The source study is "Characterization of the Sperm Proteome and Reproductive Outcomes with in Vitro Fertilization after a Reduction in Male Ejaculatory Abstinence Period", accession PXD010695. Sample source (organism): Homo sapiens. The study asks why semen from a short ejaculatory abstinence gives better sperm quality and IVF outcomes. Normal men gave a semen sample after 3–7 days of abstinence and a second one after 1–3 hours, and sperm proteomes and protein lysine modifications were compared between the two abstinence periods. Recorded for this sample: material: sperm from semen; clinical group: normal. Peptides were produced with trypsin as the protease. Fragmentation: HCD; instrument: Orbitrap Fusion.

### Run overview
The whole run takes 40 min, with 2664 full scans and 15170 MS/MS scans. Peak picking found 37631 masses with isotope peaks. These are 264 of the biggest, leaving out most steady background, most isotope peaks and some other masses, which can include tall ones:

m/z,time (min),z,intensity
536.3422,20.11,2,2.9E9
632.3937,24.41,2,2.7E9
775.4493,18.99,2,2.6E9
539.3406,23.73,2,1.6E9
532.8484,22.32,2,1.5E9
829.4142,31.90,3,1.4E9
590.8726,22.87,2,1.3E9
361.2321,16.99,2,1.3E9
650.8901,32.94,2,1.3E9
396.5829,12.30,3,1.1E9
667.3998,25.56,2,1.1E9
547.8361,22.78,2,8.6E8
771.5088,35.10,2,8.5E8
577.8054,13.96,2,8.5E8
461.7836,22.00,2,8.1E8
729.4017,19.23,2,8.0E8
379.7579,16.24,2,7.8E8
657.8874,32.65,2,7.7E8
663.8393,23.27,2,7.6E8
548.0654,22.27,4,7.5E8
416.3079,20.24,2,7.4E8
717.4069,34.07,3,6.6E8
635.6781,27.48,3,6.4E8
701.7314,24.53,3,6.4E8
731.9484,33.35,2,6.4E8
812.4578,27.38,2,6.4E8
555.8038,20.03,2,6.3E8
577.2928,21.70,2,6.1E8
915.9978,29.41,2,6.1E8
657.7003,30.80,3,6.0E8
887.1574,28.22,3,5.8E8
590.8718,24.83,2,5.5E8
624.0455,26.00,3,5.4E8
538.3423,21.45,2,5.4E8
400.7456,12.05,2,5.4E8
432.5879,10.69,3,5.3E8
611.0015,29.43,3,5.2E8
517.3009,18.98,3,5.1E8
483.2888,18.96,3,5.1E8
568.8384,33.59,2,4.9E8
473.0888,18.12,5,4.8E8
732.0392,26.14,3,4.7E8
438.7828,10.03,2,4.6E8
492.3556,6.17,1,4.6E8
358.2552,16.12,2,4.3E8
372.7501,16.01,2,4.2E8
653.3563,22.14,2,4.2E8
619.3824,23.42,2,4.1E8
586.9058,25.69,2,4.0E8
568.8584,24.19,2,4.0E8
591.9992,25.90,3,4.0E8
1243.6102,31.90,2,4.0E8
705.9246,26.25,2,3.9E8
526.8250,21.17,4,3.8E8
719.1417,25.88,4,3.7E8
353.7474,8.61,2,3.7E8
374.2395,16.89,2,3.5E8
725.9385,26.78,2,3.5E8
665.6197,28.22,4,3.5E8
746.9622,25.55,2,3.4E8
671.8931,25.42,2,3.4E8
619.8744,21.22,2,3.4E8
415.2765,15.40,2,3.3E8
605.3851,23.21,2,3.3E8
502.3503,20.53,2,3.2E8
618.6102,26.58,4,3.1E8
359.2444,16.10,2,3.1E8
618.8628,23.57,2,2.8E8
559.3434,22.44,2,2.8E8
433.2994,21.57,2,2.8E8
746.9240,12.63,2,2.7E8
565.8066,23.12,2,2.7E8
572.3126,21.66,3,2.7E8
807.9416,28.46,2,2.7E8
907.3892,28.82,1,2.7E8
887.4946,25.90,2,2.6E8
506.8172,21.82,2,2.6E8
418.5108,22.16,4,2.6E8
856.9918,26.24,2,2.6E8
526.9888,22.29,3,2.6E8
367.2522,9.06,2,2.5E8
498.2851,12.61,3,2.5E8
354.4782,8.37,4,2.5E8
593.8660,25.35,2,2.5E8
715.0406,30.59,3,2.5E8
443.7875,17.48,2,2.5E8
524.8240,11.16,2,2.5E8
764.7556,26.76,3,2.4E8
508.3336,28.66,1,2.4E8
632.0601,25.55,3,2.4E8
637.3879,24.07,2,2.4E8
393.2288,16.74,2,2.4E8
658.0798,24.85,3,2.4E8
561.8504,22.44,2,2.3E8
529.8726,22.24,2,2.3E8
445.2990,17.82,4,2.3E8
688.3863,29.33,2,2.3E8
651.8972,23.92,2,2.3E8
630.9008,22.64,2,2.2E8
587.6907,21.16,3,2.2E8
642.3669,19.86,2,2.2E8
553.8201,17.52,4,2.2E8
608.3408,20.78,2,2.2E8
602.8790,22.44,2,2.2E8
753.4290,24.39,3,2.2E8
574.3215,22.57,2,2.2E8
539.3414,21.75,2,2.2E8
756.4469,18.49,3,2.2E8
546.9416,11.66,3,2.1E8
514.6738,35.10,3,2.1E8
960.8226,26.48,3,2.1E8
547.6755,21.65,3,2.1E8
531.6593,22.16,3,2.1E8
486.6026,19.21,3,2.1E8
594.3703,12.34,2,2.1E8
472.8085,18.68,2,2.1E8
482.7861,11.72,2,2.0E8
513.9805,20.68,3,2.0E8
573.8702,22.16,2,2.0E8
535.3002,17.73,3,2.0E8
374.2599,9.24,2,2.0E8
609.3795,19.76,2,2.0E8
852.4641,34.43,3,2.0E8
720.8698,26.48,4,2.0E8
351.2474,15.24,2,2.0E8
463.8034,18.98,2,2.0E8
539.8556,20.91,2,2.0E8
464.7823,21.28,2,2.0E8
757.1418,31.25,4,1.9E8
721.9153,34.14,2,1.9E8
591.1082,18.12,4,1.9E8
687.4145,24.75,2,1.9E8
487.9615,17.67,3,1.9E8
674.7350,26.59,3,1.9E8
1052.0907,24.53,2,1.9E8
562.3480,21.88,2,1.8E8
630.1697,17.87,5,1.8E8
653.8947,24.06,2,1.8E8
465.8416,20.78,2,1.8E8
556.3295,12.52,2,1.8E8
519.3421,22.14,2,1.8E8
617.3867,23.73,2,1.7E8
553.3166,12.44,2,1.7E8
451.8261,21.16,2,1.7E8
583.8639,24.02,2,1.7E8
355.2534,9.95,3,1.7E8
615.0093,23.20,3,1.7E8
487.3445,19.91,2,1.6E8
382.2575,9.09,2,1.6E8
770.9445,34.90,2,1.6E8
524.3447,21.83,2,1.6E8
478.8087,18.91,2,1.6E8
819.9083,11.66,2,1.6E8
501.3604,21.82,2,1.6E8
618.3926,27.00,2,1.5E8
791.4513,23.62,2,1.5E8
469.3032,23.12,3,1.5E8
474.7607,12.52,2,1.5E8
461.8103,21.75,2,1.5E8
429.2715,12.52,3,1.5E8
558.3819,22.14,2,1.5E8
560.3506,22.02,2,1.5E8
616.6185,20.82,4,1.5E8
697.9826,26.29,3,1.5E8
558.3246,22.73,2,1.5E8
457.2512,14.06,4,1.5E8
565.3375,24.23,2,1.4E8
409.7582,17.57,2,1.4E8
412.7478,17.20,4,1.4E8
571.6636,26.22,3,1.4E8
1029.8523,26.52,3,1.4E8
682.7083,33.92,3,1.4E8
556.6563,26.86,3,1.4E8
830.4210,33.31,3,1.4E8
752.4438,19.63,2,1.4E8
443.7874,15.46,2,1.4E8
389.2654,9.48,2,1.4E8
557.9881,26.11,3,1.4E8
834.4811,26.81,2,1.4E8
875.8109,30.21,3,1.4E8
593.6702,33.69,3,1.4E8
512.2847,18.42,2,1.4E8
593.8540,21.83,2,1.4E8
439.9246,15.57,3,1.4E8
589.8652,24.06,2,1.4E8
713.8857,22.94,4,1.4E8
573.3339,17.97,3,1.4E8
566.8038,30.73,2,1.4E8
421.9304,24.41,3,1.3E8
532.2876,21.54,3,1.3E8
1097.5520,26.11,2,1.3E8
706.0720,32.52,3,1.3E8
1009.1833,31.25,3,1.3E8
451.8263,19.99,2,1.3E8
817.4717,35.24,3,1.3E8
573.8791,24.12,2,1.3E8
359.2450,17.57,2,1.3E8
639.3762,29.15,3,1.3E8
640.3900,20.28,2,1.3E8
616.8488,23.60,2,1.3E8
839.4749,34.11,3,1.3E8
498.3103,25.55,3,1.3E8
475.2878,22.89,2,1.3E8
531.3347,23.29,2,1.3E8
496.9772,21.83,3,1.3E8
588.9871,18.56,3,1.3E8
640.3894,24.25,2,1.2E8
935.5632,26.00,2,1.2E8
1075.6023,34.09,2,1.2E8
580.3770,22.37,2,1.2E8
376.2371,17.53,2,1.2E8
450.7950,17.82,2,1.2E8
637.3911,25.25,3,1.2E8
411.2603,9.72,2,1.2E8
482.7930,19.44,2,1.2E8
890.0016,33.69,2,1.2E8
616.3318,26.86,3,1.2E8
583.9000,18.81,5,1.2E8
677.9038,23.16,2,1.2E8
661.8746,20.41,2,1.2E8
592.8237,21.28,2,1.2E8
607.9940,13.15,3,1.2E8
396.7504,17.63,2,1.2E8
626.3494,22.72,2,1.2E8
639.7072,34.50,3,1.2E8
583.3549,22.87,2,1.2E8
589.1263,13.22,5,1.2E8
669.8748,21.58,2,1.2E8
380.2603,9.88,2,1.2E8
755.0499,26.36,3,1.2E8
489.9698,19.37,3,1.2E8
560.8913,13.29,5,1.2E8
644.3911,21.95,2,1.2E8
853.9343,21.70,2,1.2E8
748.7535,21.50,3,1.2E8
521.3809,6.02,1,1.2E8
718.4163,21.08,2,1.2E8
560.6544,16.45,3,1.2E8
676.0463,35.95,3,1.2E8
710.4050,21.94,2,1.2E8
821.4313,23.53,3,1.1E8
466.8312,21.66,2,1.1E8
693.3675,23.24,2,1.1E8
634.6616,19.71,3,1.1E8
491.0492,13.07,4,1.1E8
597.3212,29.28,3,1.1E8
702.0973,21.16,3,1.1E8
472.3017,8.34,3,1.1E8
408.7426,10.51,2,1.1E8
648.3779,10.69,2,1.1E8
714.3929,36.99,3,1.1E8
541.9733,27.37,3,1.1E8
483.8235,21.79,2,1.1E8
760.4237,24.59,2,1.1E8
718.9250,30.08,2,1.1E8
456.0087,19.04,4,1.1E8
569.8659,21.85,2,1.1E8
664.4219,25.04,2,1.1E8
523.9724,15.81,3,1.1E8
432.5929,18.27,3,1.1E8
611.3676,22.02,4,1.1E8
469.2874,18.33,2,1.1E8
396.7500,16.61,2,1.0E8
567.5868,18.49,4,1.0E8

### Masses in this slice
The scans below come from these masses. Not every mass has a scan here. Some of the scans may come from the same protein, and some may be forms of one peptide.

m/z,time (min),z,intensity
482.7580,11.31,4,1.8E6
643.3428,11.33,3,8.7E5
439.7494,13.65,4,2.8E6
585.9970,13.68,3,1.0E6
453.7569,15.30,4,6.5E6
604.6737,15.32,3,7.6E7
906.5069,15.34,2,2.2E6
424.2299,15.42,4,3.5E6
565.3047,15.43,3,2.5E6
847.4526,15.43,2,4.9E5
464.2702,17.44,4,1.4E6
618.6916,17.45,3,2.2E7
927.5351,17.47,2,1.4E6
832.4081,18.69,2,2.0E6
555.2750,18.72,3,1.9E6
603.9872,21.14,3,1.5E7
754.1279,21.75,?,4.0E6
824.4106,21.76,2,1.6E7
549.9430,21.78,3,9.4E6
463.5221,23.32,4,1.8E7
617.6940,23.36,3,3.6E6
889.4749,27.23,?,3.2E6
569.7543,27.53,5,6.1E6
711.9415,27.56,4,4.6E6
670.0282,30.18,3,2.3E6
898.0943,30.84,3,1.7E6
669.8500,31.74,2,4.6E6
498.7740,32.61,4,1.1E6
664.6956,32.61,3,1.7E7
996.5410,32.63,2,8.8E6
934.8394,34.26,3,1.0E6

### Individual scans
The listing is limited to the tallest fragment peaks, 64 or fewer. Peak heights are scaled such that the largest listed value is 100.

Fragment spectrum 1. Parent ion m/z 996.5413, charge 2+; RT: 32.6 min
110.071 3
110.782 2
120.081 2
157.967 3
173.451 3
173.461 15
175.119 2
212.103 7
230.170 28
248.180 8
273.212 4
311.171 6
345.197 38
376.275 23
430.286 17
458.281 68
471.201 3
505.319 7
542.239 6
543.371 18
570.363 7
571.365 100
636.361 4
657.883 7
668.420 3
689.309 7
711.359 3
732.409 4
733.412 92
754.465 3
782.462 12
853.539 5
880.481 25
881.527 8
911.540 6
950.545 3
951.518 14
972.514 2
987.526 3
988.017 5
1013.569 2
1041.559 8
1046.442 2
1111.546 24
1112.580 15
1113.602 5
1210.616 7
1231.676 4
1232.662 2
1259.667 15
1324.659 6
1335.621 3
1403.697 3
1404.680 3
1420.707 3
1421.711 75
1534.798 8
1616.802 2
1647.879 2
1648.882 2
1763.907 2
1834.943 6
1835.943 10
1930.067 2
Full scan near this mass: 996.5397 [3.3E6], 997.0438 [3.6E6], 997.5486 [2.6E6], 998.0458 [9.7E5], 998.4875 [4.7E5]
Ion assignments: 376.275 = y1 +K(tmt), 505.319 = y2 +E, 636.361 = y3 +M, 733.412 = y4 +P, 880.481 = y5 +F, 951.518 = y6 +A, 1111.546 = y7 +C(cam), 1210.616 = y8 +V, 1324.659 = y9 +N, 1421.711 = y10 +P, 711.359 = y10²⁺, 1534.798 = y11 +L, 1647.879 = y12 +L, 345.197 = b1 +(tmt)-D, 458.281 = b2 +L, 571.365 = b3 +L, 668.420 = b4 +P, 782.462 = b5 +N, 881.527 = b6 +V, 1041.559 = b7 +C(cam), 1259.667 = b9 +AF, 1616.802 = b12 +PME, 1403.697 = y10-H2O, 1404.680 = y10-NH3, 430.286 = a2, 543.371 = a3, 754.465 = a5, 853.539 = a6, 1013.569 = a7, 1231.676 = a9, 987.526 = parent-H2O²⁺, 988.017 = parent-NH3²⁺, 212.103 = int PN, 311.171 = int PNV, 471.201 = int PNVC(cam), 542.239 = int PNVC(cam)A, 689.309 = int PNVC(cam)AF, 120.081 = F immonium, 230.170 = cleaved tag, 1648.882 = y12 isotope
Top hit: (tmt)-DLLPNVC(cam)AFPMEK(tmt)
Match confidence: almost certain, 99%
From: Kunitz-type protease inhibitor 3 (SPINT3, P49223)

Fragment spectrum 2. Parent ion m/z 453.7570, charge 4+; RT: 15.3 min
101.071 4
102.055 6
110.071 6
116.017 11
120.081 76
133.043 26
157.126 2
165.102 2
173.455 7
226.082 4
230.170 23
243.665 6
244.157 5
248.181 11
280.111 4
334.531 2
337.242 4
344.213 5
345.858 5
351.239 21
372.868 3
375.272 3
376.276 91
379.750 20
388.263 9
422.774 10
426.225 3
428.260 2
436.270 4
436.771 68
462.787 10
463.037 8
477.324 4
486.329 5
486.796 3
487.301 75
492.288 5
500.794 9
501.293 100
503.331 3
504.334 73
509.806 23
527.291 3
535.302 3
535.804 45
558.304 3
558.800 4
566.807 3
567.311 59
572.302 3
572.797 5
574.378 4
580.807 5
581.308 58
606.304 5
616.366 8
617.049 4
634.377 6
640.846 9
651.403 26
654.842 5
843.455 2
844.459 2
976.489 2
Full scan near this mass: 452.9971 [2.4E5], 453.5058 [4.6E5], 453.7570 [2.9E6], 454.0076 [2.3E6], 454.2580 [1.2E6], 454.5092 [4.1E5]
Ion assignments: 376.276 = y1 +K(tmt), 504.334 = y2 +Q, 651.403 = y3 +F, 344.213 = b1 +(tmt)-N, 351.239 = b2²⁺ +K(tmt), 379.750 = b3²⁺ +G, 436.771 = b4²⁺ +N, 501.293 = b5²⁺ +E, 581.308 = b6²⁺ +C(cam), 654.842 = b7²⁺ +F, 244.157 = y2-NH3²⁺, 634.377 = y3-NH3, 428.260 = b4-NH3²⁺, 492.288 = b5-H2O²⁺, 572.302 = b6-H2O²⁺, 572.797 = b6-NH3²⁺, 101.071 = Q immonium, 102.055 = E immonium, 120.081 = F immonium, 133.043 = C(cam) immonium, 230.170 = cleaved tag
Top hit: (tmt)-NK(tmt)GNEC(cam)FQK(tmt)
Match confidence: almost certain, 99%
From: Stress-induced-phosphoprotein 1 (STIP1, P31948)

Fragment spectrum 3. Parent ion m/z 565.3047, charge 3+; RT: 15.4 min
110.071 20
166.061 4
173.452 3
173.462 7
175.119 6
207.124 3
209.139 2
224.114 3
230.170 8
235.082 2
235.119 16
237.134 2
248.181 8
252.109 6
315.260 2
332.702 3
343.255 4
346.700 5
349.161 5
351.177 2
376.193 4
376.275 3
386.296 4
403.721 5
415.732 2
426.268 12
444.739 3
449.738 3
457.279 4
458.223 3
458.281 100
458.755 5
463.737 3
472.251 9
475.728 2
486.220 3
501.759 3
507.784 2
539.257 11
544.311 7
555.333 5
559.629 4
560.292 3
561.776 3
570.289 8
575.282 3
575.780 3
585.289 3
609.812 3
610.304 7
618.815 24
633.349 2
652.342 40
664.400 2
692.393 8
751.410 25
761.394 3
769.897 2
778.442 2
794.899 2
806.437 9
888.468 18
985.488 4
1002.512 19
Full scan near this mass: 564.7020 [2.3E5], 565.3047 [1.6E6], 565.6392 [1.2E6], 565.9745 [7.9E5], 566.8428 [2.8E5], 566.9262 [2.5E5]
Ion assignments: 175.119 = y1 +R, 376.193 = y3 +SN, 539.257 = y4 +Y, 652.342 = y5 +L, 751.410 = y6 +V, 888.468 = y7 +H, 444.739 = y7²⁺, 1002.512 = y8 +N, 501.759 = y8²⁺, 570.289 = y9²⁺ +H, 618.815 = y10²⁺ +P, 343.255 = b1 +(tmt)-L, 458.281 = b2 +D, 555.333 = b3 +P, 692.393 = b4 +H, 346.700 = b4²⁺, 806.437 = b5 +N, 403.721 = b5²⁺, 472.251 = b6²⁺ +H, 985.488 = y8-NH3, 561.776 = y9-NH3²⁺, 609.812 = y10-H2O²⁺, 610.304 = y10-NH3²⁺, 463.737 = b6-NH3²⁺, 315.260 = a1, 664.400 = a4, 778.442 = a5, 559.629 = parent-NH3³⁺, 207.124 = int PH-CO, 209.139 = int HV-CO, 224.114 = int HN-CO, 235.119 = int PH, 237.134 = int HV, 252.109 = int HN, 349.161 = int PHN, 351.177 = int NHV, 486.220 = int PHNH, 585.289 = int PHNHV, 110.071 = H immonium, 230.170 = cleaved tag
Top hit: (tmt)-LDPHNHVLYSNR
Match confidence: almost certain, 99%
From: Stress-induced-phosphoprotein 1 (STIP1, P31948)

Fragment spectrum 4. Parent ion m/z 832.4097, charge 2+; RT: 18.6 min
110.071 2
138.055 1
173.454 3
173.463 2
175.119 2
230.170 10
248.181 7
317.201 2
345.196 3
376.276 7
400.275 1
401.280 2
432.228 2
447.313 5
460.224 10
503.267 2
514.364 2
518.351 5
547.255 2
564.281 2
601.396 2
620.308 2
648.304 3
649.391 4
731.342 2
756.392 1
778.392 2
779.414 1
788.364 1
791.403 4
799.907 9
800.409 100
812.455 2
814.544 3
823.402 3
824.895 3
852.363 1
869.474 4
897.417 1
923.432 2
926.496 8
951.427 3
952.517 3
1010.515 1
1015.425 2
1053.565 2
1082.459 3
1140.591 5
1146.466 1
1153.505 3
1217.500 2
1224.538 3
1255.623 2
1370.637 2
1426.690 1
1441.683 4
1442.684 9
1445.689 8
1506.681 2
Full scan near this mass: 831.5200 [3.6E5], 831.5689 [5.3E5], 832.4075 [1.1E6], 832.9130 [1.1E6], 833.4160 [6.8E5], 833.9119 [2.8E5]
Ion assignments: 376.276 = y1 +K(tmt), 447.313 = y2 +A, 518.351 = y3 +A, 649.391 = y4 +M, 812.455 = y5 +Y, 869.474 = y6 +G, 345.196 = b1 +(tmt)-D, 460.224 = b2 +N(deam), 547.255 = b3 +S, 648.304 = b4 +T, 852.363 = b6 +M(ox)G, 1015.425 = b7 +Y, 1146.466 = b8 +M, 1217.500 = b9 +A, 952.517 = y7-CH4SO, 1053.565 = y8-CH4SO, 1140.591 = y9-CH4SO, 1255.623 = y10-CH4SO, 731.342 = b5-CH4SO, 788.364 = b6-CH4SO, 951.427 = b7-CH4SO, 1082.459 = b8-CH4SO, 1153.505 = b9-CH4SO, 1224.538 = b10-CH4SO, 317.201 = a1, 432.228 = a2, 620.308 = a4, 800.409 = parent-CH4SO²⁺, 823.402 = parent-H2O²⁺, 230.170 = cleaved tag
Top hit: (tmt)-DN(deam)STM(ox)GYMAAK(tmt)
Match confidence: almost certain, 99%
From: Heat shock protein HSP 90-alpha (HSP90AA1, P07900)

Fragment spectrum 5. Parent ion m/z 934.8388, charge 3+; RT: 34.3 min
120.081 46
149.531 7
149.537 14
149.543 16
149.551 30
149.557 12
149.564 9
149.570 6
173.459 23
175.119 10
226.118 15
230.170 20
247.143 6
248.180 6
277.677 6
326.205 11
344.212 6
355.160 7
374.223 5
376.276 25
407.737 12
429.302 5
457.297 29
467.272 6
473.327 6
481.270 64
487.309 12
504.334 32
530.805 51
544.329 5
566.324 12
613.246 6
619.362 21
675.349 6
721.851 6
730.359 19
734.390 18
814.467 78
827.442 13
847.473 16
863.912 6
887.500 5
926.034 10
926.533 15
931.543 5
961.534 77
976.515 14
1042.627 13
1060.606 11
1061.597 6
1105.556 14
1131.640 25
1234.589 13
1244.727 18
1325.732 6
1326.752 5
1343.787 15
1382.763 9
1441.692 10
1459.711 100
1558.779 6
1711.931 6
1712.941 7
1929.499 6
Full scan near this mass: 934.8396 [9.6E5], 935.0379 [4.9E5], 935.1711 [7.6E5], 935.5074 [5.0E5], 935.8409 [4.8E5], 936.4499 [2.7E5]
Ion assignments: 376.276 = y1 +K(tmt), 504.334 = y2 +Q, 619.362 = y3 +D, 734.390 = y4 +D, 847.473 = y5 +L, 976.515 = y6 +E, 1105.556 = y7 +E, 1234.589 = y8 +E, 1459.711 = y10 +PQ, 730.359 = y10²⁺, 1558.779 = y11 +V, 344.212 = b1 +(tmt)-N, 457.297 = b2 +I, 814.467 = b5 +PPY, 961.534 = b6 +F, 1060.606 = b7 +V, 1131.640 = b8 +A, 1244.727 = b9 +L, 1343.787 = b10 +V, 487.309 = y2-NH3, 1441.692 = y10-H2O, 721.851 = y10-NH3²⁺, 429.302 = a2, 226.118 = int PQ, 247.143 = int FV, 355.160 = int PQE, 613.246 = int PQEEE, 675.349 = int PPYFVA, 120.081 = F immonium, 230.170 = cleaved tag
Top hit: (tmt)-NIPPYFVALVPQEEELDDQK(tmt)
Match confidence: almost certain, 99%
From: X-ray repair cross-complementing protein 6 (XRCC6, P12956)
Likely interfering peptide: (tmt)-SGLGPADLALLGLSAER (2+), giving 175.119 = y1, 374.223 = b2, 544.329 = b4, 827.442 = b7, 1042.627 = y10, 1382.763 = y14

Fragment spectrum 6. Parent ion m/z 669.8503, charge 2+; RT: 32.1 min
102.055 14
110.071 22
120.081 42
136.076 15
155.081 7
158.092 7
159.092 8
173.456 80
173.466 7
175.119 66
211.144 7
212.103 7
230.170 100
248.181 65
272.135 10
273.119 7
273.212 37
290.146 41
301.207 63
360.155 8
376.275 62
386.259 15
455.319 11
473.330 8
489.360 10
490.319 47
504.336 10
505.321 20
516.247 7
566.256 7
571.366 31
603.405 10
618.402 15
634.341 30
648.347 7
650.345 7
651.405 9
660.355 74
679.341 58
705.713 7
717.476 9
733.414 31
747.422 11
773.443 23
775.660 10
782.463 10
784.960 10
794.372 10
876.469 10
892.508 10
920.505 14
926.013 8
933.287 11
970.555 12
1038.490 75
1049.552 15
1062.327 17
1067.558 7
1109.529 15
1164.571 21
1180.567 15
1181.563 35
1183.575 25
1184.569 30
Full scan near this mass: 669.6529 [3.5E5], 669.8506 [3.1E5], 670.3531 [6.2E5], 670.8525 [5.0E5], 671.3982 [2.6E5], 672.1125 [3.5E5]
Ion assignments: 175.119 = y1 +R, 290.146 = y2 +N(deam), 566.256 = y4 +FE, 679.341 = y5 +L, 794.372 = y6 +D, 1038.490 = y8 +PF, 301.207 = b1 +(tmt)-A, 660.355 = b4 +PFD, 773.443 = b5 +L, 920.505 = b6 +F, 1049.552 = b7 +E, 1164.571 = b8 +N(deam), 158.092 = y1-NH3, 272.135 = y2-H2O, 273.119 = y2-NH3, 273.212 = a1, 892.508 = a6, 360.155 = int PFD, 102.055 = E immonium, 120.081 = F immonium, 230.170 = cleaved tag
Top hit: (tmt)-APFDLFEN(deam)R
Match confidence: almost certain, 99%
From: Heat shock protein HSP 90-alpha (HSP90AA1, P07900)

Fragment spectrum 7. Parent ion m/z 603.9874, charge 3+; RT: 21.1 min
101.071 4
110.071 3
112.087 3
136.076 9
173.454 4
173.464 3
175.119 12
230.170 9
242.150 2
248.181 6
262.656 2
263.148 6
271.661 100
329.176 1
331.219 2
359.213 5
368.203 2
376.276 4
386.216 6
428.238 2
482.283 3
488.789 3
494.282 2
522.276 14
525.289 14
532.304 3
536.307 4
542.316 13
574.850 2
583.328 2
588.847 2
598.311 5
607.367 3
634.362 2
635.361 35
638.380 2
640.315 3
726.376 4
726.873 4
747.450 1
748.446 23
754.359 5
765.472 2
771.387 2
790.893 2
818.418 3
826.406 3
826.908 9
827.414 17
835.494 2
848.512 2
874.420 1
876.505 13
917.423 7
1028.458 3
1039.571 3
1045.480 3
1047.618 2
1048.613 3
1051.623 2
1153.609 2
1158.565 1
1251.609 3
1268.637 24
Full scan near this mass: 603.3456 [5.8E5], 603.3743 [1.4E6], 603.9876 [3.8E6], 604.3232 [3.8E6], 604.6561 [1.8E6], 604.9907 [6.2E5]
Ion assignments: 175.119 = y1 +R, 331.219 = y2 +R, 542.316 = y4 +PN, 271.661 = y4²⁺, 329.176 = y5²⁺ +D, 771.387 = y6 +N, 726.376 = y11²⁺, 359.213 = b1 +(tmt)-E, 522.276 = b2 +Y, 635.361 = b3 +L, 748.446 = b4 +L, 876.505 = b5 +Q, 1039.571 = b6 +Y, 1153.609 = b7 +N, 1268.637 = b8 +D, 818.418 = b11²⁺ +PNR, 428.238 = y3-NH3, 525.289 = y4-NH3, 263.148 = y4-NH3²⁺, 640.315 = y5-NH3, 754.359 = y6-NH3, 917.423 = y7-NH3, 1045.480 = y8-NH3, 1158.565 = y9-NH3, 1251.609 = b8-NH3, 494.282 = a2, 607.367 = a3, 848.512 = a5, 598.311 = parent-NH3³⁺, 242.150 = int LQ, 368.203 = int PNR, 101.071 = Q immonium, 112.087 = R-NH3 immonium, 136.076 = Y immonium, 230.170 = cleaved tag, 726.873 = y11²⁺ isotope
Top hit: (tmt)-EYLLQYNDPNRR
Match confidence: almost certain, 99%
From: NADH dehydrogenase [ubiquinone] 1 beta subcomplex subunit 4 (NDUFB4, O95168)

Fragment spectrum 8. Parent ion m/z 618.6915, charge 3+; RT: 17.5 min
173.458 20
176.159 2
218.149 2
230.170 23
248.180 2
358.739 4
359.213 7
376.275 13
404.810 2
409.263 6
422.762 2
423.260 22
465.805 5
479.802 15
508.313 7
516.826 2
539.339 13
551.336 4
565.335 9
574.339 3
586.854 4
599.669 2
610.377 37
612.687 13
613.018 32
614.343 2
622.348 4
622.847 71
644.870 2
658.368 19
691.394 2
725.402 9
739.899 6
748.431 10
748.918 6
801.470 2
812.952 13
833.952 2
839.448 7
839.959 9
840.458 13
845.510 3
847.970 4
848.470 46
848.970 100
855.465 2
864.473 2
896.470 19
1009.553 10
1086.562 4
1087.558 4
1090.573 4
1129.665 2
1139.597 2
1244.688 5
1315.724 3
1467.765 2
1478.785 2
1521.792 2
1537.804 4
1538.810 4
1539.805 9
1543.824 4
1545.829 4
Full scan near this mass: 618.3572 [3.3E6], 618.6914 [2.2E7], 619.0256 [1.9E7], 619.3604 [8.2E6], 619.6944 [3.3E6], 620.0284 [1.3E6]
Ion assignments: 376.275 = y1 +K(tmt), 539.339 = y2 +Y, 610.377 = y3 +A, 725.402 = y4 +D, 839.448 = y5 +N, 896.470 = y6 +G, 1009.553 = y7 +L, 748.431 = y9²⁺ +K(tmt)E, 359.213 = b1 +(tmt)-E, 358.739 = b2²⁺ +K(tmt), 845.510 = b3 +E, 423.260 = b3²⁺, 479.802 = b4²⁺ +L, 508.313 = b5²⁺ +G, 1129.665 = b6 +N, 565.335 = b6²⁺, 1244.688 = b7 +D, 622.847 = b7²⁺, 1315.724 = b8 +A, 658.368 = b8²⁺, 1478.785 = b9 +Y, 739.899 = b9²⁺, 612.687 = parent-H2O³⁺, 613.018 = parent-NH3³⁺, 230.170 = cleaved tag
Top hit: (tmt)-EK(tmt)ELGNDAYK(tmt)
Match confidence: almost certain, 99%
From: Stress-induced-phosphoprotein 1 (STIP1, P31948)

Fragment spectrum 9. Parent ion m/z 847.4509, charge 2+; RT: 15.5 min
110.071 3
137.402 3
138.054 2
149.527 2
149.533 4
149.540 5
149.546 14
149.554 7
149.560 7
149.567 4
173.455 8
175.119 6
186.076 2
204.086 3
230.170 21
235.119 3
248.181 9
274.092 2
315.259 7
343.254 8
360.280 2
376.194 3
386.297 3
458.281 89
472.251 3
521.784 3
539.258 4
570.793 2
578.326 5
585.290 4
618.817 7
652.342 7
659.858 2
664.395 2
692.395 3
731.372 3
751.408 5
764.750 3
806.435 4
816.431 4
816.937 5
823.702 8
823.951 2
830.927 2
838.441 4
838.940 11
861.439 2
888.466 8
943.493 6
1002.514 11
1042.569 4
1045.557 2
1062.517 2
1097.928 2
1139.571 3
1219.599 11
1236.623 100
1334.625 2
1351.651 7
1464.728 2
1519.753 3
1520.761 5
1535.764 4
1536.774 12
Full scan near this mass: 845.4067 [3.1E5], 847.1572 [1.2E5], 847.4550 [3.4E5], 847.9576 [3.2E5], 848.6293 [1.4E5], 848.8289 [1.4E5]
Same neutral mass as scan 3, in a different charge state and at about the same time. Shared peaks include scan 3's y1, y3, y4, y5, y6, y7, y8 and y10²⁺.
Ion assignments: 175.119 = y1 +R, 376.194 = y3 +SN, 539.258 = y4 +Y, 652.342 = y5 +L, 751.408 = y6 +V, 888.466 = y7 +H, 1002.514 = y8 +N, 1139.571 = y9 +H, 1236.623 = y10 +P, 618.817 = y10²⁺, 1351.651 = y11 +D, 343.254 = b1 +(tmt)-L, 458.281 = b2 +D, 692.395 = b4 +PH, 806.435 = b5 +N, 943.493 = b6 +H, 472.251 = b6²⁺, 1042.569 = b7 +V, 521.784 = b7²⁺, 578.326 = b8²⁺ +L, 659.858 = b9²⁺ +Y, 1219.599 = y10-NH3, 1334.625 = y11-NH3, 315.259 = a1, 664.395 = a4, 838.441 = parent-H2O²⁺, 838.940 = parent-NH3²⁺, 235.119 = int PH, 585.290 = int PHNHV, 110.071 = H immonium, 230.170 = cleaved tag
Top hit: (tmt)-LDPHNHVLYSNR
Match confidence: almost certain, 99%
From: Stress-induced-phosphoprotein 1 (STIP1, P31948)

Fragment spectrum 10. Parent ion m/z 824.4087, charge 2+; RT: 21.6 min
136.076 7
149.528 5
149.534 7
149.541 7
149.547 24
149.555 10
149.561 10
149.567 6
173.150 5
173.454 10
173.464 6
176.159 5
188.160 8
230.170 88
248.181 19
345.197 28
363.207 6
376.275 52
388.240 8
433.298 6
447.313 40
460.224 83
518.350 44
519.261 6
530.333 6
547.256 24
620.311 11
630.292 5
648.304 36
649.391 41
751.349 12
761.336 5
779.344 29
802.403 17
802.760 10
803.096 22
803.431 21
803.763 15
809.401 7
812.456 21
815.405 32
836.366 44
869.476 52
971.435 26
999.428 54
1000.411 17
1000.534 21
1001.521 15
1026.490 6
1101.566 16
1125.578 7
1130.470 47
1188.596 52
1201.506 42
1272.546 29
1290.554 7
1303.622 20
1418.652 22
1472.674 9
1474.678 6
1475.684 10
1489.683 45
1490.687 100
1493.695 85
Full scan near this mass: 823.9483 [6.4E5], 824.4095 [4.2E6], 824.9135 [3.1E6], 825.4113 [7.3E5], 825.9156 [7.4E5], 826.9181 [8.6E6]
Relative to scan 4, the neutral mass is about 16.00 Da lighter. The peaks in common include scan 4's b3, b4, y1, y2, y3, y4, y5 and y6. Shifted by that mass: that scan's b6 to 836.366, b7 to 999.428, b8 to 1130.470, b9 to 1201.506.
Ion assignments: 376.275 = y1 +K(tmt), 447.313 = y2 +A, 518.350 = y3 +A, 649.391 = y4 +M, 812.456 = y5 +Y, 869.476 = y6 +G, 1101.566 = y8 +TM, 1188.596 = y9 +S, 1303.622 = y10 +N(deam), 345.197 = b1 +(tmt)-D, 460.224 = b2 +N(deam), 547.256 = b3 +S, 648.304 = b4 +T, 779.344 = b5 +M, 836.366 = b6 +G, 999.428 = b7 +Y, 1130.470 = b8 +M, 1201.506 = b9 +A, 1272.546 = b10 +A, 630.292 = b4-H2O, 761.336 = b5-H2O, 519.261 = a3, 620.311 = a4, 751.349 = a5, 971.435 = a7, 815.405 = parent-H2O²⁺, 136.076 = Y immonium, 230.170 = cleaved tag
Top hit: (tmt)-DN(deam)STMGYMAAK(tmt)
Match confidence: almost certain, 99%
From: Heat shock protein HSP 90-alpha (HSP90AA1, P07900)

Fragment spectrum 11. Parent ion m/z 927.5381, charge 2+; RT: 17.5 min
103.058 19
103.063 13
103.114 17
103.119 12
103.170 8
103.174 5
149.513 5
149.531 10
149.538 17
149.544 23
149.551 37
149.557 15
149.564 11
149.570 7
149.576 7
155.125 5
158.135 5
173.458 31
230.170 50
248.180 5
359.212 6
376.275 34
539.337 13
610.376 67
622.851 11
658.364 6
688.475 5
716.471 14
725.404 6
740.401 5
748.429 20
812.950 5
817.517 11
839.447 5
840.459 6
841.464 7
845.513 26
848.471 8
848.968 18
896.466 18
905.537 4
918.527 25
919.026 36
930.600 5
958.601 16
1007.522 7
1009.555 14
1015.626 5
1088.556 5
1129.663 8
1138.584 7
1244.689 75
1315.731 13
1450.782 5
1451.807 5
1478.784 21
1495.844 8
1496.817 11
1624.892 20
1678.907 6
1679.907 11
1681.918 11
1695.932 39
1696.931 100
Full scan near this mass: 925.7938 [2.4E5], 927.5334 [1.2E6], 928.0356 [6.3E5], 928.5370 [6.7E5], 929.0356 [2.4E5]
The same neutral mass as scan 8, in a different charge state and at about the same time. Recurring here: scan 8's y1, y2, y3, y4, y5, y6, y7 and y9²⁺.
Ion assignments: 376.275 = y1 +K(tmt), 539.337 = y2 +Y, 610.376 = y3 +A, 725.404 = y4 +D, 839.447 = y5 +N, 896.466 = y6 +G, 1009.555 = y7 +L, 1138.584 = y8 +E, 1495.844 = y9 +K(tmt), 748.429 = y9²⁺, 359.212 = b1 +(tmt)-E, 716.471 = b2 +K(tmt), 845.513 = b3 +E, 958.601 = b4 +L, 1015.626 = b5 +G, 1129.663 = b6 +N, 1244.689 = b7 +D, 622.851 = b7²⁺, 1315.731 = b8 +A, 658.364 = b8²⁺, 1478.784 = b9 +Y, 688.475 = a2, 817.517 = a3, 930.600 = a4, 918.527 = parent-H2O²⁺, 919.026 = parent-NH3²⁺, 230.170 = cleaved tag
Top hit: (tmt)-EK(tmt)ELGNDAYK(tmt)
Match confidence: almost certain, 99%
From: Stress-induced-phosphoprotein 1 (STIP1, P31948)

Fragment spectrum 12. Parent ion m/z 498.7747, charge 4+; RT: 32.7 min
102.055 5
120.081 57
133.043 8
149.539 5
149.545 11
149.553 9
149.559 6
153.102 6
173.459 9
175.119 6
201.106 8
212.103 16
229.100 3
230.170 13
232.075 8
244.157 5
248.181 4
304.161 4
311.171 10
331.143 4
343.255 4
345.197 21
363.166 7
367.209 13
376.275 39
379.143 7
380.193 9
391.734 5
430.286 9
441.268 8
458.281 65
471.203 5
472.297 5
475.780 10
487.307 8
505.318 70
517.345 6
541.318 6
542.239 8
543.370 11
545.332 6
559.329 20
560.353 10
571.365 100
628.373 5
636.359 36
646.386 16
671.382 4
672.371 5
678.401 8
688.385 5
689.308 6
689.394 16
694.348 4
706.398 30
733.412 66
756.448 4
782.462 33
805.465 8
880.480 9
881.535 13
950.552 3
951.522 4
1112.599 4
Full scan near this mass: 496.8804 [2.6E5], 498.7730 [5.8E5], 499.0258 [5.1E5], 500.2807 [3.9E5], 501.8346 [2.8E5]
Same neutral mass as scan 1, in a different charge state and at about the same time. Recurring here: scan 1's b5, b6, y1, y2, y3, y4, y5 and y6.
Ion assignments: 376.275 = y1 +K(tmt), 505.318 = y2 +E, 636.359 = y3 +M, 733.412 = y4 +P, 367.209 = y4²⁺, 880.480 = y5 +F, 951.522 = y6 +A, 345.197 = b1 +(tmt)-D, 458.281 = b2 +L, 571.365 = b3 +L, 782.462 = b5 +PN, 881.535 = b6 +V, 1112.599 = b8 +C(cam)A, 487.307 = y2-H2O, 244.157 = y2-H2O²⁺, 430.286 = a2, 543.370 = a3, 201.106 = int PM-CO, 212.103 = int PN, 229.100 = int PM, 232.075 = int C(cam)A, 311.171 = int PNV, 331.143 = int VC(cam)A, 379.143 = int C(cam)AF, 471.203 = int PNVC(cam), 542.239 = int PNVC(cam)A, 689.308 = int PNVC(cam)AF, 102.055 = E immonium, 120.081 = F immonium, 133.043 = C(cam) immonium, 230.170 = cleaved tag
Top hit: (tmt)-DLLPNVC(cam)AFPMEK(tmt)
Match confidence: almost certain, 99%
From: Kunitz-type protease inhibitor 3 (SPINT3, P49223)

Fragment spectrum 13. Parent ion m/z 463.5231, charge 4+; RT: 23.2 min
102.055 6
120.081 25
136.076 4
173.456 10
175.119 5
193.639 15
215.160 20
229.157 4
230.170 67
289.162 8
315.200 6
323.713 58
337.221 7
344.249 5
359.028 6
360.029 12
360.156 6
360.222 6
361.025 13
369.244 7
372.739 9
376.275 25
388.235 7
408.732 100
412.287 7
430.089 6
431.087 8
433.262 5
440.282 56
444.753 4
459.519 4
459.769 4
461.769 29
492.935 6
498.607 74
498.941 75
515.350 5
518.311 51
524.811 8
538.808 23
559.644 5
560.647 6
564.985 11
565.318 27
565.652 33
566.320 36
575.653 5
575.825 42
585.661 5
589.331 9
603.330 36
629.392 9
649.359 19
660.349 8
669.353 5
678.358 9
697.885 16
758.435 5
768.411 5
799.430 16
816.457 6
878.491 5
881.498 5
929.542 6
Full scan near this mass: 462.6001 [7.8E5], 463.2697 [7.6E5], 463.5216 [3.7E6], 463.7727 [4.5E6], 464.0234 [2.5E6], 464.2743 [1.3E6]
Ion assignments: 376.275 = y1 +K(tmt), 323.713 = y3²⁺ +NR, 388.235 = y4²⁺ +E, 461.769 = y5²⁺ +F, 518.311 = y6²⁺ +L, 575.825 = y7²⁺ +D, 649.359 = y8²⁺ +F, 697.885 = y9²⁺ +P, 193.639 = b1²⁺ +(tmt)-R, 229.157 = b2²⁺ +A, 816.457 = b5 +PFD, 408.732 = b5²⁺, 929.542 = b6 +L, 538.808 = b7²⁺ +F, 603.330 = b8²⁺ +E, 660.349 = b9²⁺ +N, 515.350 = y2-NH3, 629.392 = y3-NH3, 315.200 = y3-NH3²⁺, 758.435 = y4-NH3, 440.282 = b2-NH3, 799.430 = b5-NH3, 360.156 = int PFD, 102.055 = E immonium, 120.081 = F immonium, 230.170 = cleaved tag
Top hit: (tmt)-RAPFDLFENRK(tmt)
Match confidence: almost certain, 99%
From: Heat shock protein HSP 90-alpha (HSP90AA1, P07900)

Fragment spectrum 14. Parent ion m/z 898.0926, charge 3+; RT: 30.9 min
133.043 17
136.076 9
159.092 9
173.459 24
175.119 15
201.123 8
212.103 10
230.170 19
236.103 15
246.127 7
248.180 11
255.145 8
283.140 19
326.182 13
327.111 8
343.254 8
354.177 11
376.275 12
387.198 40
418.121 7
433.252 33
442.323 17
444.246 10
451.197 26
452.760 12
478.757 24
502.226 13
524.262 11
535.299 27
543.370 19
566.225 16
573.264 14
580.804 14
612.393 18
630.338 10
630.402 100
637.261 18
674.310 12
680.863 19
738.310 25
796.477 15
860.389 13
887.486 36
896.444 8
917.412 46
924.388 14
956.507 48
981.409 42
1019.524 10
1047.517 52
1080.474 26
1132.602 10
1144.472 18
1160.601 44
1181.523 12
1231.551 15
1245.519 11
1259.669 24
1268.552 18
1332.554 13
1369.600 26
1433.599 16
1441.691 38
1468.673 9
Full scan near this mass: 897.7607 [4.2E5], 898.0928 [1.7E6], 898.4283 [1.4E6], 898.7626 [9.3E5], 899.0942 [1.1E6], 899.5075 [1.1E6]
Ion assignments: 175.119 = y1 +R, 451.197 = y3 +M(ox)E, 566.225 = y4 +N(deam), 637.261 = y5 +A, 738.310 = y6 +T, 924.388 = y7 +W, 981.409 = y8 +G, 1144.472 = y9 +Y, 1245.519 = y10 +T, 1332.554 = y11 +S, 1433.599 = y12 +T, 343.254 = b1 +(tmt)-L, 442.323 = b2 +V, 543.370 = b3 +T, 630.402 = b4 +S, 887.486 = b6 +PC(cam), 1047.517 = b7 +C(cam), 1160.601 = b8 +I, 1259.669 = b9 +V, 387.198 = y3-CH4SO, 502.226 = y4-CH4SO, 573.264 = y5-CH4SO, 674.310 = y6-CH4SO, 860.389 = y7-CH4SO, 917.412 = y8-CH4SO, 1080.474 = y9-CH4SO, 1181.523 = y10-CH4SO, 1268.552 = y11-CH4SO, 1369.600 = y12-CH4SO, 1468.673 = y13-CH4SO, 612.393 = b4-H2O, 1019.524 = a7, 1132.602 = a8, 201.123 = int VT, 418.121 = int PC(cam)C(cam), 133.043 = C(cam) immonium, 136.076 = Y immonium, 159.092 = W immonium, 230.170 = cleaved tag
Top hit: (tmt)-LVTSPC(cam)C(cam)IVTSTYGWTAN(deam)M(ox)ER
Match confidence: almost certain, 99%
From: Heat shock protein HSP 90-alpha (HSP90AA1, P07900)

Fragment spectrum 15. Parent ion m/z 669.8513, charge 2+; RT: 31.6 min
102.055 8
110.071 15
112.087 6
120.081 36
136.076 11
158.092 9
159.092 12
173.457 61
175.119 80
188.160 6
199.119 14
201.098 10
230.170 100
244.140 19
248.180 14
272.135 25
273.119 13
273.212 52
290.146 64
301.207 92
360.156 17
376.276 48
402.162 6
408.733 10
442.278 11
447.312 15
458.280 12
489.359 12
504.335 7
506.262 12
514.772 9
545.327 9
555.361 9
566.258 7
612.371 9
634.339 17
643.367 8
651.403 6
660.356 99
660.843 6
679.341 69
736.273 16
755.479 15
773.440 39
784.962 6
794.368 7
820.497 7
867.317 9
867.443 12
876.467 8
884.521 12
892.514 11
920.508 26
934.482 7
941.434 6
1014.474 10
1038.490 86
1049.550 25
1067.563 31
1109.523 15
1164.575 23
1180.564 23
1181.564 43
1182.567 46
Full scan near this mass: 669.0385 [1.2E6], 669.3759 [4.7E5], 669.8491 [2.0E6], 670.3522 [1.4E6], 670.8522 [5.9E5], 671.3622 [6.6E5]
Same precursor as scan 6. Shared peaks include that scan's b7, b8, y1, y2, y4, y5, y6 and y8.
Ion assignments: 175.119 = y1 +R, 290.146 = y2 +N(deam), 566.258 = y4 +FE, 679.341 = y5 +L, 794.368 = y6 +D, 941.434 = y7 +F, 1038.490 = y8 +P, 301.207 = b1 +(tmt)-A, 545.327 = b3 +PF, 660.356 = b4 +D, 773.440 = b5 +L, 920.508 = b6 +F, 1049.550 = b7 +E, 1164.575 = b8 +N(deam), 158.092 = y1-NH3, 272.135 = y2-H2O, 273.119 = y2-NH3, 402.162 = y3-NH3, 273.212 = a1, 892.514 = a6, 660.843 = parent-H2O²⁺, 360.156 = int PFD, 102.055 = E immonium, 112.087 = R-NH3 immonium, 120.081 = F immonium, 230.170 = cleaved tag
Top hit: (tmt)-APFDLFEN(deam)R
Match confidence: almost certain, 99%
From: Heat shock protein HSP 90-alpha (HSP90AA1, P07900)

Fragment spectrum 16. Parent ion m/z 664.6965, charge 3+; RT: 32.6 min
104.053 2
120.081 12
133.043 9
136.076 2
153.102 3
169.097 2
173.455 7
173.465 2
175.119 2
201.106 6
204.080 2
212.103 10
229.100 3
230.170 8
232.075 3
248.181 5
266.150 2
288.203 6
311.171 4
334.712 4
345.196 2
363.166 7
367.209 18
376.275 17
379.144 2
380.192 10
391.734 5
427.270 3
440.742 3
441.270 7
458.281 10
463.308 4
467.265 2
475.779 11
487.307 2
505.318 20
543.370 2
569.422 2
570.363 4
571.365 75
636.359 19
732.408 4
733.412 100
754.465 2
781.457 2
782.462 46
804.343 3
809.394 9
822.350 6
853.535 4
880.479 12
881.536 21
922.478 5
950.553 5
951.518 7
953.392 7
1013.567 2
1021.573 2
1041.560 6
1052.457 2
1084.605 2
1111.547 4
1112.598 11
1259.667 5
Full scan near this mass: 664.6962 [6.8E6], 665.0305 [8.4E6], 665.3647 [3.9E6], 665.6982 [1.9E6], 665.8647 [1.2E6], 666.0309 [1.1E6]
The same neutral mass as scan 1, at another charge and at about the same time. Shared peaks include that scan's b9, y1, y2, y3, y4, y5, y6 and y7.
Ion assignments: 376.275 = y1 +K(tmt), 505.318 = y2 +E, 636.359 = y3 +M, 733.412 = y4 +P, 367.209 = y4²⁺, 880.479 = y5 +F, 440.742 = y5²⁺, 951.518 = y6 +A, 1111.547 = y7 +C(cam), 345.196 = b1 +(tmt)-D, 458.281 = b2 +L, 571.365 = b3 +L, 782.462 = b5 +PN, 881.536 = b6 +V, 1041.560 = b7 +C(cam), 1112.598 = b8 +A, 1259.667 = b9 +F, 487.307 = y2-H2O, 543.370 = a3, 754.465 = a5, 853.535 = a6, 1013.567 = a7, 1084.605 = a8, 201.106 = int PM-CO, 204.080 = int C(cam)A-CO, 212.103 = int PN, 229.100 = int PM, 232.075 = int C(cam)A, 311.171 = int PNV, 379.144 = int C(cam)AF, 104.053 = M immonium, 120.081 = F immonium, 133.043 = C(cam) immonium, 230.170 = cleaved tag
Top hit: (tmt)-DLLPNVC(cam)AFPMEK(tmt)
Match confidence: almost certain, 99%
From: Kunitz-type protease inhibitor 3 (SPINT3, P49223)

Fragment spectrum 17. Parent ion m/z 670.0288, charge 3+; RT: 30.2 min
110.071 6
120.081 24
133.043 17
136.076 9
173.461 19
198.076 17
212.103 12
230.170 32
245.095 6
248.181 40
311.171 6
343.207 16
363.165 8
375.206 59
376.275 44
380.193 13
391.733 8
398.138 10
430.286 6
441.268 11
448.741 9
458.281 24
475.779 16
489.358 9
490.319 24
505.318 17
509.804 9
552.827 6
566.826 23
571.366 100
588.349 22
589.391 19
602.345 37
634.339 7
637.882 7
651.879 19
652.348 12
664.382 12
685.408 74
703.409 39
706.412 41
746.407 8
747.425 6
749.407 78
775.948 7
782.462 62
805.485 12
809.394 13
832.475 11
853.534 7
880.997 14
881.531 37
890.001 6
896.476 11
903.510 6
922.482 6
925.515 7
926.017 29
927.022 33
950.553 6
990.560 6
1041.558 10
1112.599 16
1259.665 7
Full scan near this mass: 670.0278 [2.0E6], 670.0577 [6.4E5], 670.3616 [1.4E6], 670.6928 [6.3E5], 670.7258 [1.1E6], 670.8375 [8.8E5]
Compared with scan 12, the neutral mass is about 15.99 Da heavier. Recurring here: that scan's b2, b3, b5, b6, b8, y1 and y2. Shifted by that mass, divided by the ion's charge: that scan's y3 to 652.348, y4 to 749.407, y4²⁺ to 375.206, y5 to 896.476.
Ion assignments: 376.275 = y1 +K(tmt), 505.318 = y2 +E, 652.348 = y3 +M(ox), 749.407 = y4 +P, 375.206 = y4²⁺, 896.476 = y5 +F, 448.741 = y5²⁺, 458.281 = b2 +(tmt)-DL, 571.366 = b3 +L, 782.462 = b5 +PN, 881.531 = b6 +V, 1041.558 = b7 +C(cam), 1112.599 = b8 +A, 1259.665 = b9 +F, 634.339 = y3-H2O, 685.408 = y4-CH4SO, 343.207 = y4-CH4SO²⁺, 832.475 = y5-CH4SO, 903.510 = y6-CH4SO, 430.286 = a2, 853.534 = a6, 212.103 = int PN, 245.095 = int PM(ox), 311.171 = int PNV, 120.081 = F immonium, 133.043 = C(cam) immonium, 230.170 = cleaved tag
Top hit: (tmt)-DLLPNVC(cam)AFPM(ox)EK(tmt)
Match confidence: highly likely, 95%
From: Kunitz-type protease inhibitor 3 (SPINT3, P49223)

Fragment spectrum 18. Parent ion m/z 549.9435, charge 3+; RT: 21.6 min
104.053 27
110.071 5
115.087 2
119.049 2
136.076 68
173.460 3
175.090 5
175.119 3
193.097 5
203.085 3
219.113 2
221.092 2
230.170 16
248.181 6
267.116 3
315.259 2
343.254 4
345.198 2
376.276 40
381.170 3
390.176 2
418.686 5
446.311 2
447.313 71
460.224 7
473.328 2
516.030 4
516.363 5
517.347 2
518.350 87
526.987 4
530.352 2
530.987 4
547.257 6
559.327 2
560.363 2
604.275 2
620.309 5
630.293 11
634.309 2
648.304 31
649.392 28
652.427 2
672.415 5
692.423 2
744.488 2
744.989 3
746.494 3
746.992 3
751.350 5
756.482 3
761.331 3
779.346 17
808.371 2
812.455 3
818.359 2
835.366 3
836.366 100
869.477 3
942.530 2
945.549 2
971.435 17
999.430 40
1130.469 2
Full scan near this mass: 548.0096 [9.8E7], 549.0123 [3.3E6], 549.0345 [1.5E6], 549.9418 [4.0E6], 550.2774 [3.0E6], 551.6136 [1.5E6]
Same neutral mass as scan 10, at another charge and at about the same time. Shared peaks include scan 10's b7, b8, y1, y2, y3, y4, y5 and y6.
Ion assignments: 376.276 = y1 +K(tmt), 447.313 = y2 +A, 518.350 = y3 +A, 649.392 = y4 +M, 812.455 = y5 +Y, 869.477 = y6 +G, 345.198 = b1 +(tmt)-D, 460.224 = b2 +N(deam), 547.257 = b3 +S, 648.304 = b4 +T, 779.346 = b5 +M, 836.366 = b6 +G, 999.430 = b7 +Y, 1130.469 = b8 +M, 630.293 = b4-H2O, 761.331 = b5-H2O, 818.359 = b6-H2O, 620.309 = a4, 751.350 = a5, 808.371 = a6, 971.435 = a7, 175.090 = int MA-CO, 193.097 = int GY-CO, 203.085 = int MA, 221.092 = int GY, 104.053 = M immonium, 136.076 = Y immonium, 230.170 = cleaved tag
Top hit: (tmt)-DN(deam)STMGYMAAK(tmt)
Match confidence: almost certain, 99%
From: Heat shock protein HSP 90-alpha (HSP90AA1, P07900)

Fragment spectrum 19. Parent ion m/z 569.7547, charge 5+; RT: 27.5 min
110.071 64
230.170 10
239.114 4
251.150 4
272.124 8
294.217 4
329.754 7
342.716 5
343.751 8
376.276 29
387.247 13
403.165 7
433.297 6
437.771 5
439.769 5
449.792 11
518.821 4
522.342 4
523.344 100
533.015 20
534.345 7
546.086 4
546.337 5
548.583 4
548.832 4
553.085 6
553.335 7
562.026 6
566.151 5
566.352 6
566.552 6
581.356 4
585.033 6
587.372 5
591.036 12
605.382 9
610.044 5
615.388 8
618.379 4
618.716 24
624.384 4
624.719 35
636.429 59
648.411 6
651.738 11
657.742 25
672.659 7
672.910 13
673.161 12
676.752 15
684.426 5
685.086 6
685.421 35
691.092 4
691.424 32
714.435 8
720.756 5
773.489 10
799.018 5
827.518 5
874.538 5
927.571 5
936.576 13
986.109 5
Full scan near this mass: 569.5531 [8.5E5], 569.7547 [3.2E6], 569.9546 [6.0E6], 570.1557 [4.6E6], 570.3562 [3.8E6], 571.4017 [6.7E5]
Ion assignments: 376.276 = y1 +K(tmt), 523.344 = y2 +F, 636.429 = y3 +L, 773.489 = y4 +H, 387.247 = y4²⁺, 874.538 = y5 +T, 437.771 = y5²⁺, 294.217 = b1²⁺ +(tmt)-K(tmt), 343.751 = b2²⁺ +V, 449.792 = b4²⁺ +PD, 799.018 = b8²⁺, 533.015 = b8³⁺, 562.026 = b9³⁺ +S, 591.036 = b10³⁺ +S, 936.576 = b11²⁺ +T, 624.719 = b11³⁺, 986.109 = b12²⁺ +V, 657.742 = b12³⁺, 691.424 = b13³⁺ +T, 927.571 = b11-H2O²⁺, 566.151 = parent-H2O⁵⁺, 566.352 = parent-NH3⁵⁺, 239.114 = int TH, 251.150 = int HL, 110.071 = H immonium, 230.170 = cleaved tag, 566.552 = parent-NH3⁵⁺ isotope
Top hit: (tmt)-K(tmt)VPDK(tmt)LLDSSTVTHLFK(tmt)
Match confidence: almost certain, 99%
From: Proteasome subunit alpha type-6 (PSMA6, P60900)

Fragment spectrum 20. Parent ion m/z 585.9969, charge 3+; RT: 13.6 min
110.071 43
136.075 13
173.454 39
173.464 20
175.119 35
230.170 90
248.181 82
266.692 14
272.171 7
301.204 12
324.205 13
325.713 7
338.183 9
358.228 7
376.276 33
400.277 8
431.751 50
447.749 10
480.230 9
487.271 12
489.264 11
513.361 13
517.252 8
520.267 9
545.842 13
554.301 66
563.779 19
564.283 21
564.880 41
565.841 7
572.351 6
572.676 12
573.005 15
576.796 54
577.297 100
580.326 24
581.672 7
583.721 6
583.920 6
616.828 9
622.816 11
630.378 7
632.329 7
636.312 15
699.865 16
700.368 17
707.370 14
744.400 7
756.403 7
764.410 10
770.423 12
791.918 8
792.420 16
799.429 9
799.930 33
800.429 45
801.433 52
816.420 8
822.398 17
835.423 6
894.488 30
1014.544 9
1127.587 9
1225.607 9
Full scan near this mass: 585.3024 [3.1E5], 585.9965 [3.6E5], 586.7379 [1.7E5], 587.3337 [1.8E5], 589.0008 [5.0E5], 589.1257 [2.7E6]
Ion assignments: 376.276 = y1 +K(tmt), 266.692 = y2²⁺ +R, 324.205 = y3²⁺ +N(deam), 431.751 = y5²⁺ +SQ, 489.264 = y6²⁺ +D, 707.370 = y10²⁺, 400.277 = b2 +(tmt)-LG, 513.361 = b3 +I, 325.713 = b4²⁺ +H, 894.488 = b6 +ED, 447.749 = b6²⁺, 630.378 = y3-NH3, 1225.607 = y8-H2O, 580.326 = parent-NH3³⁺, 110.071 = H immonium, 230.170 = cleaved tag
Top hit: (tmt)-LGIHEDSQN(deam)RK(tmt)
Match confidence: almost certain, 99%
From: Heat shock protein HSP 90-alpha (HSP90AA1, P07900)

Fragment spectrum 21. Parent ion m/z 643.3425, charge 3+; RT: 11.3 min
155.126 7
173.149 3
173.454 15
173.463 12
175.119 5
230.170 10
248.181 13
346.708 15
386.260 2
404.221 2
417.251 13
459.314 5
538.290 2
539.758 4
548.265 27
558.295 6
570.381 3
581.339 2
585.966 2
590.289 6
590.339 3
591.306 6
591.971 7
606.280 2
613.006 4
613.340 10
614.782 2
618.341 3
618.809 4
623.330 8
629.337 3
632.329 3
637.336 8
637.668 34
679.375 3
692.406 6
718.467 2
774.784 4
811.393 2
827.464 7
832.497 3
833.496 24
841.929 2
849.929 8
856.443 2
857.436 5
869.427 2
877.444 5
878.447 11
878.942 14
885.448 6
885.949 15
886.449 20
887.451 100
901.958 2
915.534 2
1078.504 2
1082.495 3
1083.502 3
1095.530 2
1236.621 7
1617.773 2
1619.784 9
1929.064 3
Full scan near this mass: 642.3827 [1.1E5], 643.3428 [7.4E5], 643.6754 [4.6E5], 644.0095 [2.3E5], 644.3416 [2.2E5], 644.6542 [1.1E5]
Ion assignments: 175.119 = y1 +R, 692.406 = y3 +K(tmt)C(cam), 346.708 = y3²⁺, 404.221 = y4²⁺ +D, 1095.530 = y6 +QC(cam), 548.265 = y6²⁺, 718.467 = b2 +(tmt)-MK(tmt), 833.496 = b3 +D, 417.251 = b3²⁺, 1236.621 = b6 +QC(cam)D, 618.809 = b6²⁺, 1078.504 = y6-NH3, 637.336 = parent-H2O³⁺, 637.668 = parent-NH3³⁺, 230.170 = cleaved tag
Top hit: (tmt)-MK(tmt)DQC(cam)DK(tmt)C(cam)R
Match confidence: almost certain, 99%
From: Clusterin (CLU, P10909)

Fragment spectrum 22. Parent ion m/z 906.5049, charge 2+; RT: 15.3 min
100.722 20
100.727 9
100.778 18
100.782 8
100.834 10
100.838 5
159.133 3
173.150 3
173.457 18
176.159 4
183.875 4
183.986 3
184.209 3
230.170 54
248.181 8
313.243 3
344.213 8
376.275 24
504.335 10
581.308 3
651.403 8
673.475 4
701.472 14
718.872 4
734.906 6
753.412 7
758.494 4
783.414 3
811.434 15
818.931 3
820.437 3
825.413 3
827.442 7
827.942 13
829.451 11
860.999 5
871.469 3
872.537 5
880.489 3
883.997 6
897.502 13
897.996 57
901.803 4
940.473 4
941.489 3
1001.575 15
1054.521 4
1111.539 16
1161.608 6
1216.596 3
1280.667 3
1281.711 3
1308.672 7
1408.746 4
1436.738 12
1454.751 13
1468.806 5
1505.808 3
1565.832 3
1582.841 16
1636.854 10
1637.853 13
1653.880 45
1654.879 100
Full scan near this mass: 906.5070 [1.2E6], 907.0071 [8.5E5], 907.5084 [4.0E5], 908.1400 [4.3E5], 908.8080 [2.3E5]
The same neutral mass as scan 2, in a different charge state and at about the same time. Recurring here: that scan's b1, b6²⁺, y1, y2 and y3.
Ion assignments: 376.275 = y1 +K(tmt), 504.335 = y2 +Q, 651.403 = y3 +F, 811.434 = y4 +C(cam), 940.473 = y5 +E, 1054.521 = y6 +N, 1111.539 = y7 +G, 1468.806 = y8 +K(tmt), 734.906 = y8²⁺, 344.213 = b1 +(tmt)-N, 701.472 = b2 +K(tmt), 758.494 = b3 +G, 872.537 = b4 +N, 1001.575 = b5 +E, 1161.608 = b6 +C(cam), 581.308 = b6²⁺, 1308.672 = b7 +F, 1436.738 = b8 +Q, 718.872 = b8²⁺, 673.475 = a2, 1408.746 = a8, 897.502 = parent-H2O²⁺, 897.996 = parent-NH3²⁺, 230.170 = cleaved tag
Top hit: (tmt)-NK(tmt)GNEC(cam)FQK(tmt)
Match confidence: almost certain, 99%
From: Stress-induced-phosphoprotein 1 (STIP1, P31948)

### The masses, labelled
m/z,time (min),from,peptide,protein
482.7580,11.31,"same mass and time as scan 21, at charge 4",(tmt)-MK(tmt)DQC(cam)DK(tmt)C(cam)R,CLU
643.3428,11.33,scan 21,(tmt)-MK(tmt)DQC(cam)DK(tmt)C(cam)R,CLU
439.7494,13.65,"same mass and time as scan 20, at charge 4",(tmt)-LGIHEDSQN(deam)RK(tmt),HSP90AA1
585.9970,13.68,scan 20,(tmt)-LGIHEDSQN(deam)RK(tmt),HSP90AA1
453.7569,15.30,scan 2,(tmt)-NK(tmt)GNEC(cam)FQK(tmt),STIP1
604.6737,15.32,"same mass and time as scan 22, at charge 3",(tmt)-NK(tmt)GNEC(cam)FQK(tmt),STIP1
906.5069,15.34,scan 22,(tmt)-NK(tmt)GNEC(cam)FQK(tmt),STIP1
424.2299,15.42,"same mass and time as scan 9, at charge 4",(tmt)-LDPHNHVLYSNR,STIP1
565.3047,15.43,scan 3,(tmt)-LDPHNHVLYSNR,STIP1
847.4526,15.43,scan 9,(tmt)-LDPHNHVLYSNR,STIP1
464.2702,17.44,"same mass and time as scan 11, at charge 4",(tmt)-EK(tmt)ELGNDAYK(tmt),STIP1
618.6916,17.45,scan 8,(tmt)-EK(tmt)ELGNDAYK(tmt),STIP1
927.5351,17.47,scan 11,(tmt)-EK(tmt)ELGNDAYK(tmt),STIP1
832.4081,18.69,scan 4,(tmt)-DN(deam)STM(ox)GYMAAK(tmt),HSP90AA1
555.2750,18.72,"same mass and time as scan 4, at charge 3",(tmt)-DN(deam)STM(ox)GYMAAK(tmt),HSP90AA1
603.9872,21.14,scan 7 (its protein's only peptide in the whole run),(tmt)-EYLLQYNDPNRR,NDUFB4 (rests on one peptide)
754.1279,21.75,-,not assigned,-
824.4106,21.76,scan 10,(tmt)-DN(deam)STMGYMAAK(tmt),HSP90AA1
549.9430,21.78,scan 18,(tmt)-DN(deam)STMGYMAAK(tmt),HSP90AA1
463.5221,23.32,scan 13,(tmt)-RAPFDLFENRK(tmt),HSP90AA1
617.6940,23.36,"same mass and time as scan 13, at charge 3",(tmt)-RAPFDLFENRK(tmt),HSP90AA1
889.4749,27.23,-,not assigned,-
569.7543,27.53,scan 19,(tmt)-K(tmt)VPDK(tmt)LLDSSTVTHLFK(tmt),PSMA6
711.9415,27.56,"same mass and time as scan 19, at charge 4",(tmt)-K(tmt)VPDK(tmt)LLDSSTVTHLFK(tmt),PSMA6
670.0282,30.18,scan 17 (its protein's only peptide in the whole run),(tmt)-DLLPNVC(cam)AFPM(ox)EK(tmt),SPINT3 (rests on one peptide)
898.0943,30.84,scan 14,(tmt)-LVTSPC(cam)C(cam)IVTSTYGWTAN(deam)M(ox)ER,HSP90AA1
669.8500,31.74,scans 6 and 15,(tmt)-APFDLFEN(deam)R,HSP90AA1
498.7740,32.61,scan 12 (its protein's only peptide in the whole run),(tmt)-DLLPNVC(cam)AFPMEK(tmt),SPINT3 (rests on one peptide)
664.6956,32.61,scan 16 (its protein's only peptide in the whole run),(tmt)-DLLPNVC(cam)AFPMEK(tmt),SPINT3 (rests on one peptide)
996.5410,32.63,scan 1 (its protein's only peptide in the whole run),(tmt)-DLLPNVC(cam)AFPMEK(tmt),SPINT3 (rests on one peptide)
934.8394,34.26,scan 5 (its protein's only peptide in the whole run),(tmt)-NIPPYFVALVPQEEELDDQK(tmt),XRCC6 (rests on one peptide)

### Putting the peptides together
- Scans 2, 3, 8, 9, 11 and 22: 3 peptides of Stress-induced-phosphoprotein 1 (STIP1, P31948). These scans cover residues 33-44, 228-237 and 365-373 of its 543 residues.
- Scans 4, 6, 10, 13, 14, 15, 18 and 20: 5 peptides of Heat shock protein HSP 90-alpha (HSP90AA1, P07900). These scans cover residues 346-356, 447-457, 592-612 and 621-631 of its 732 residues.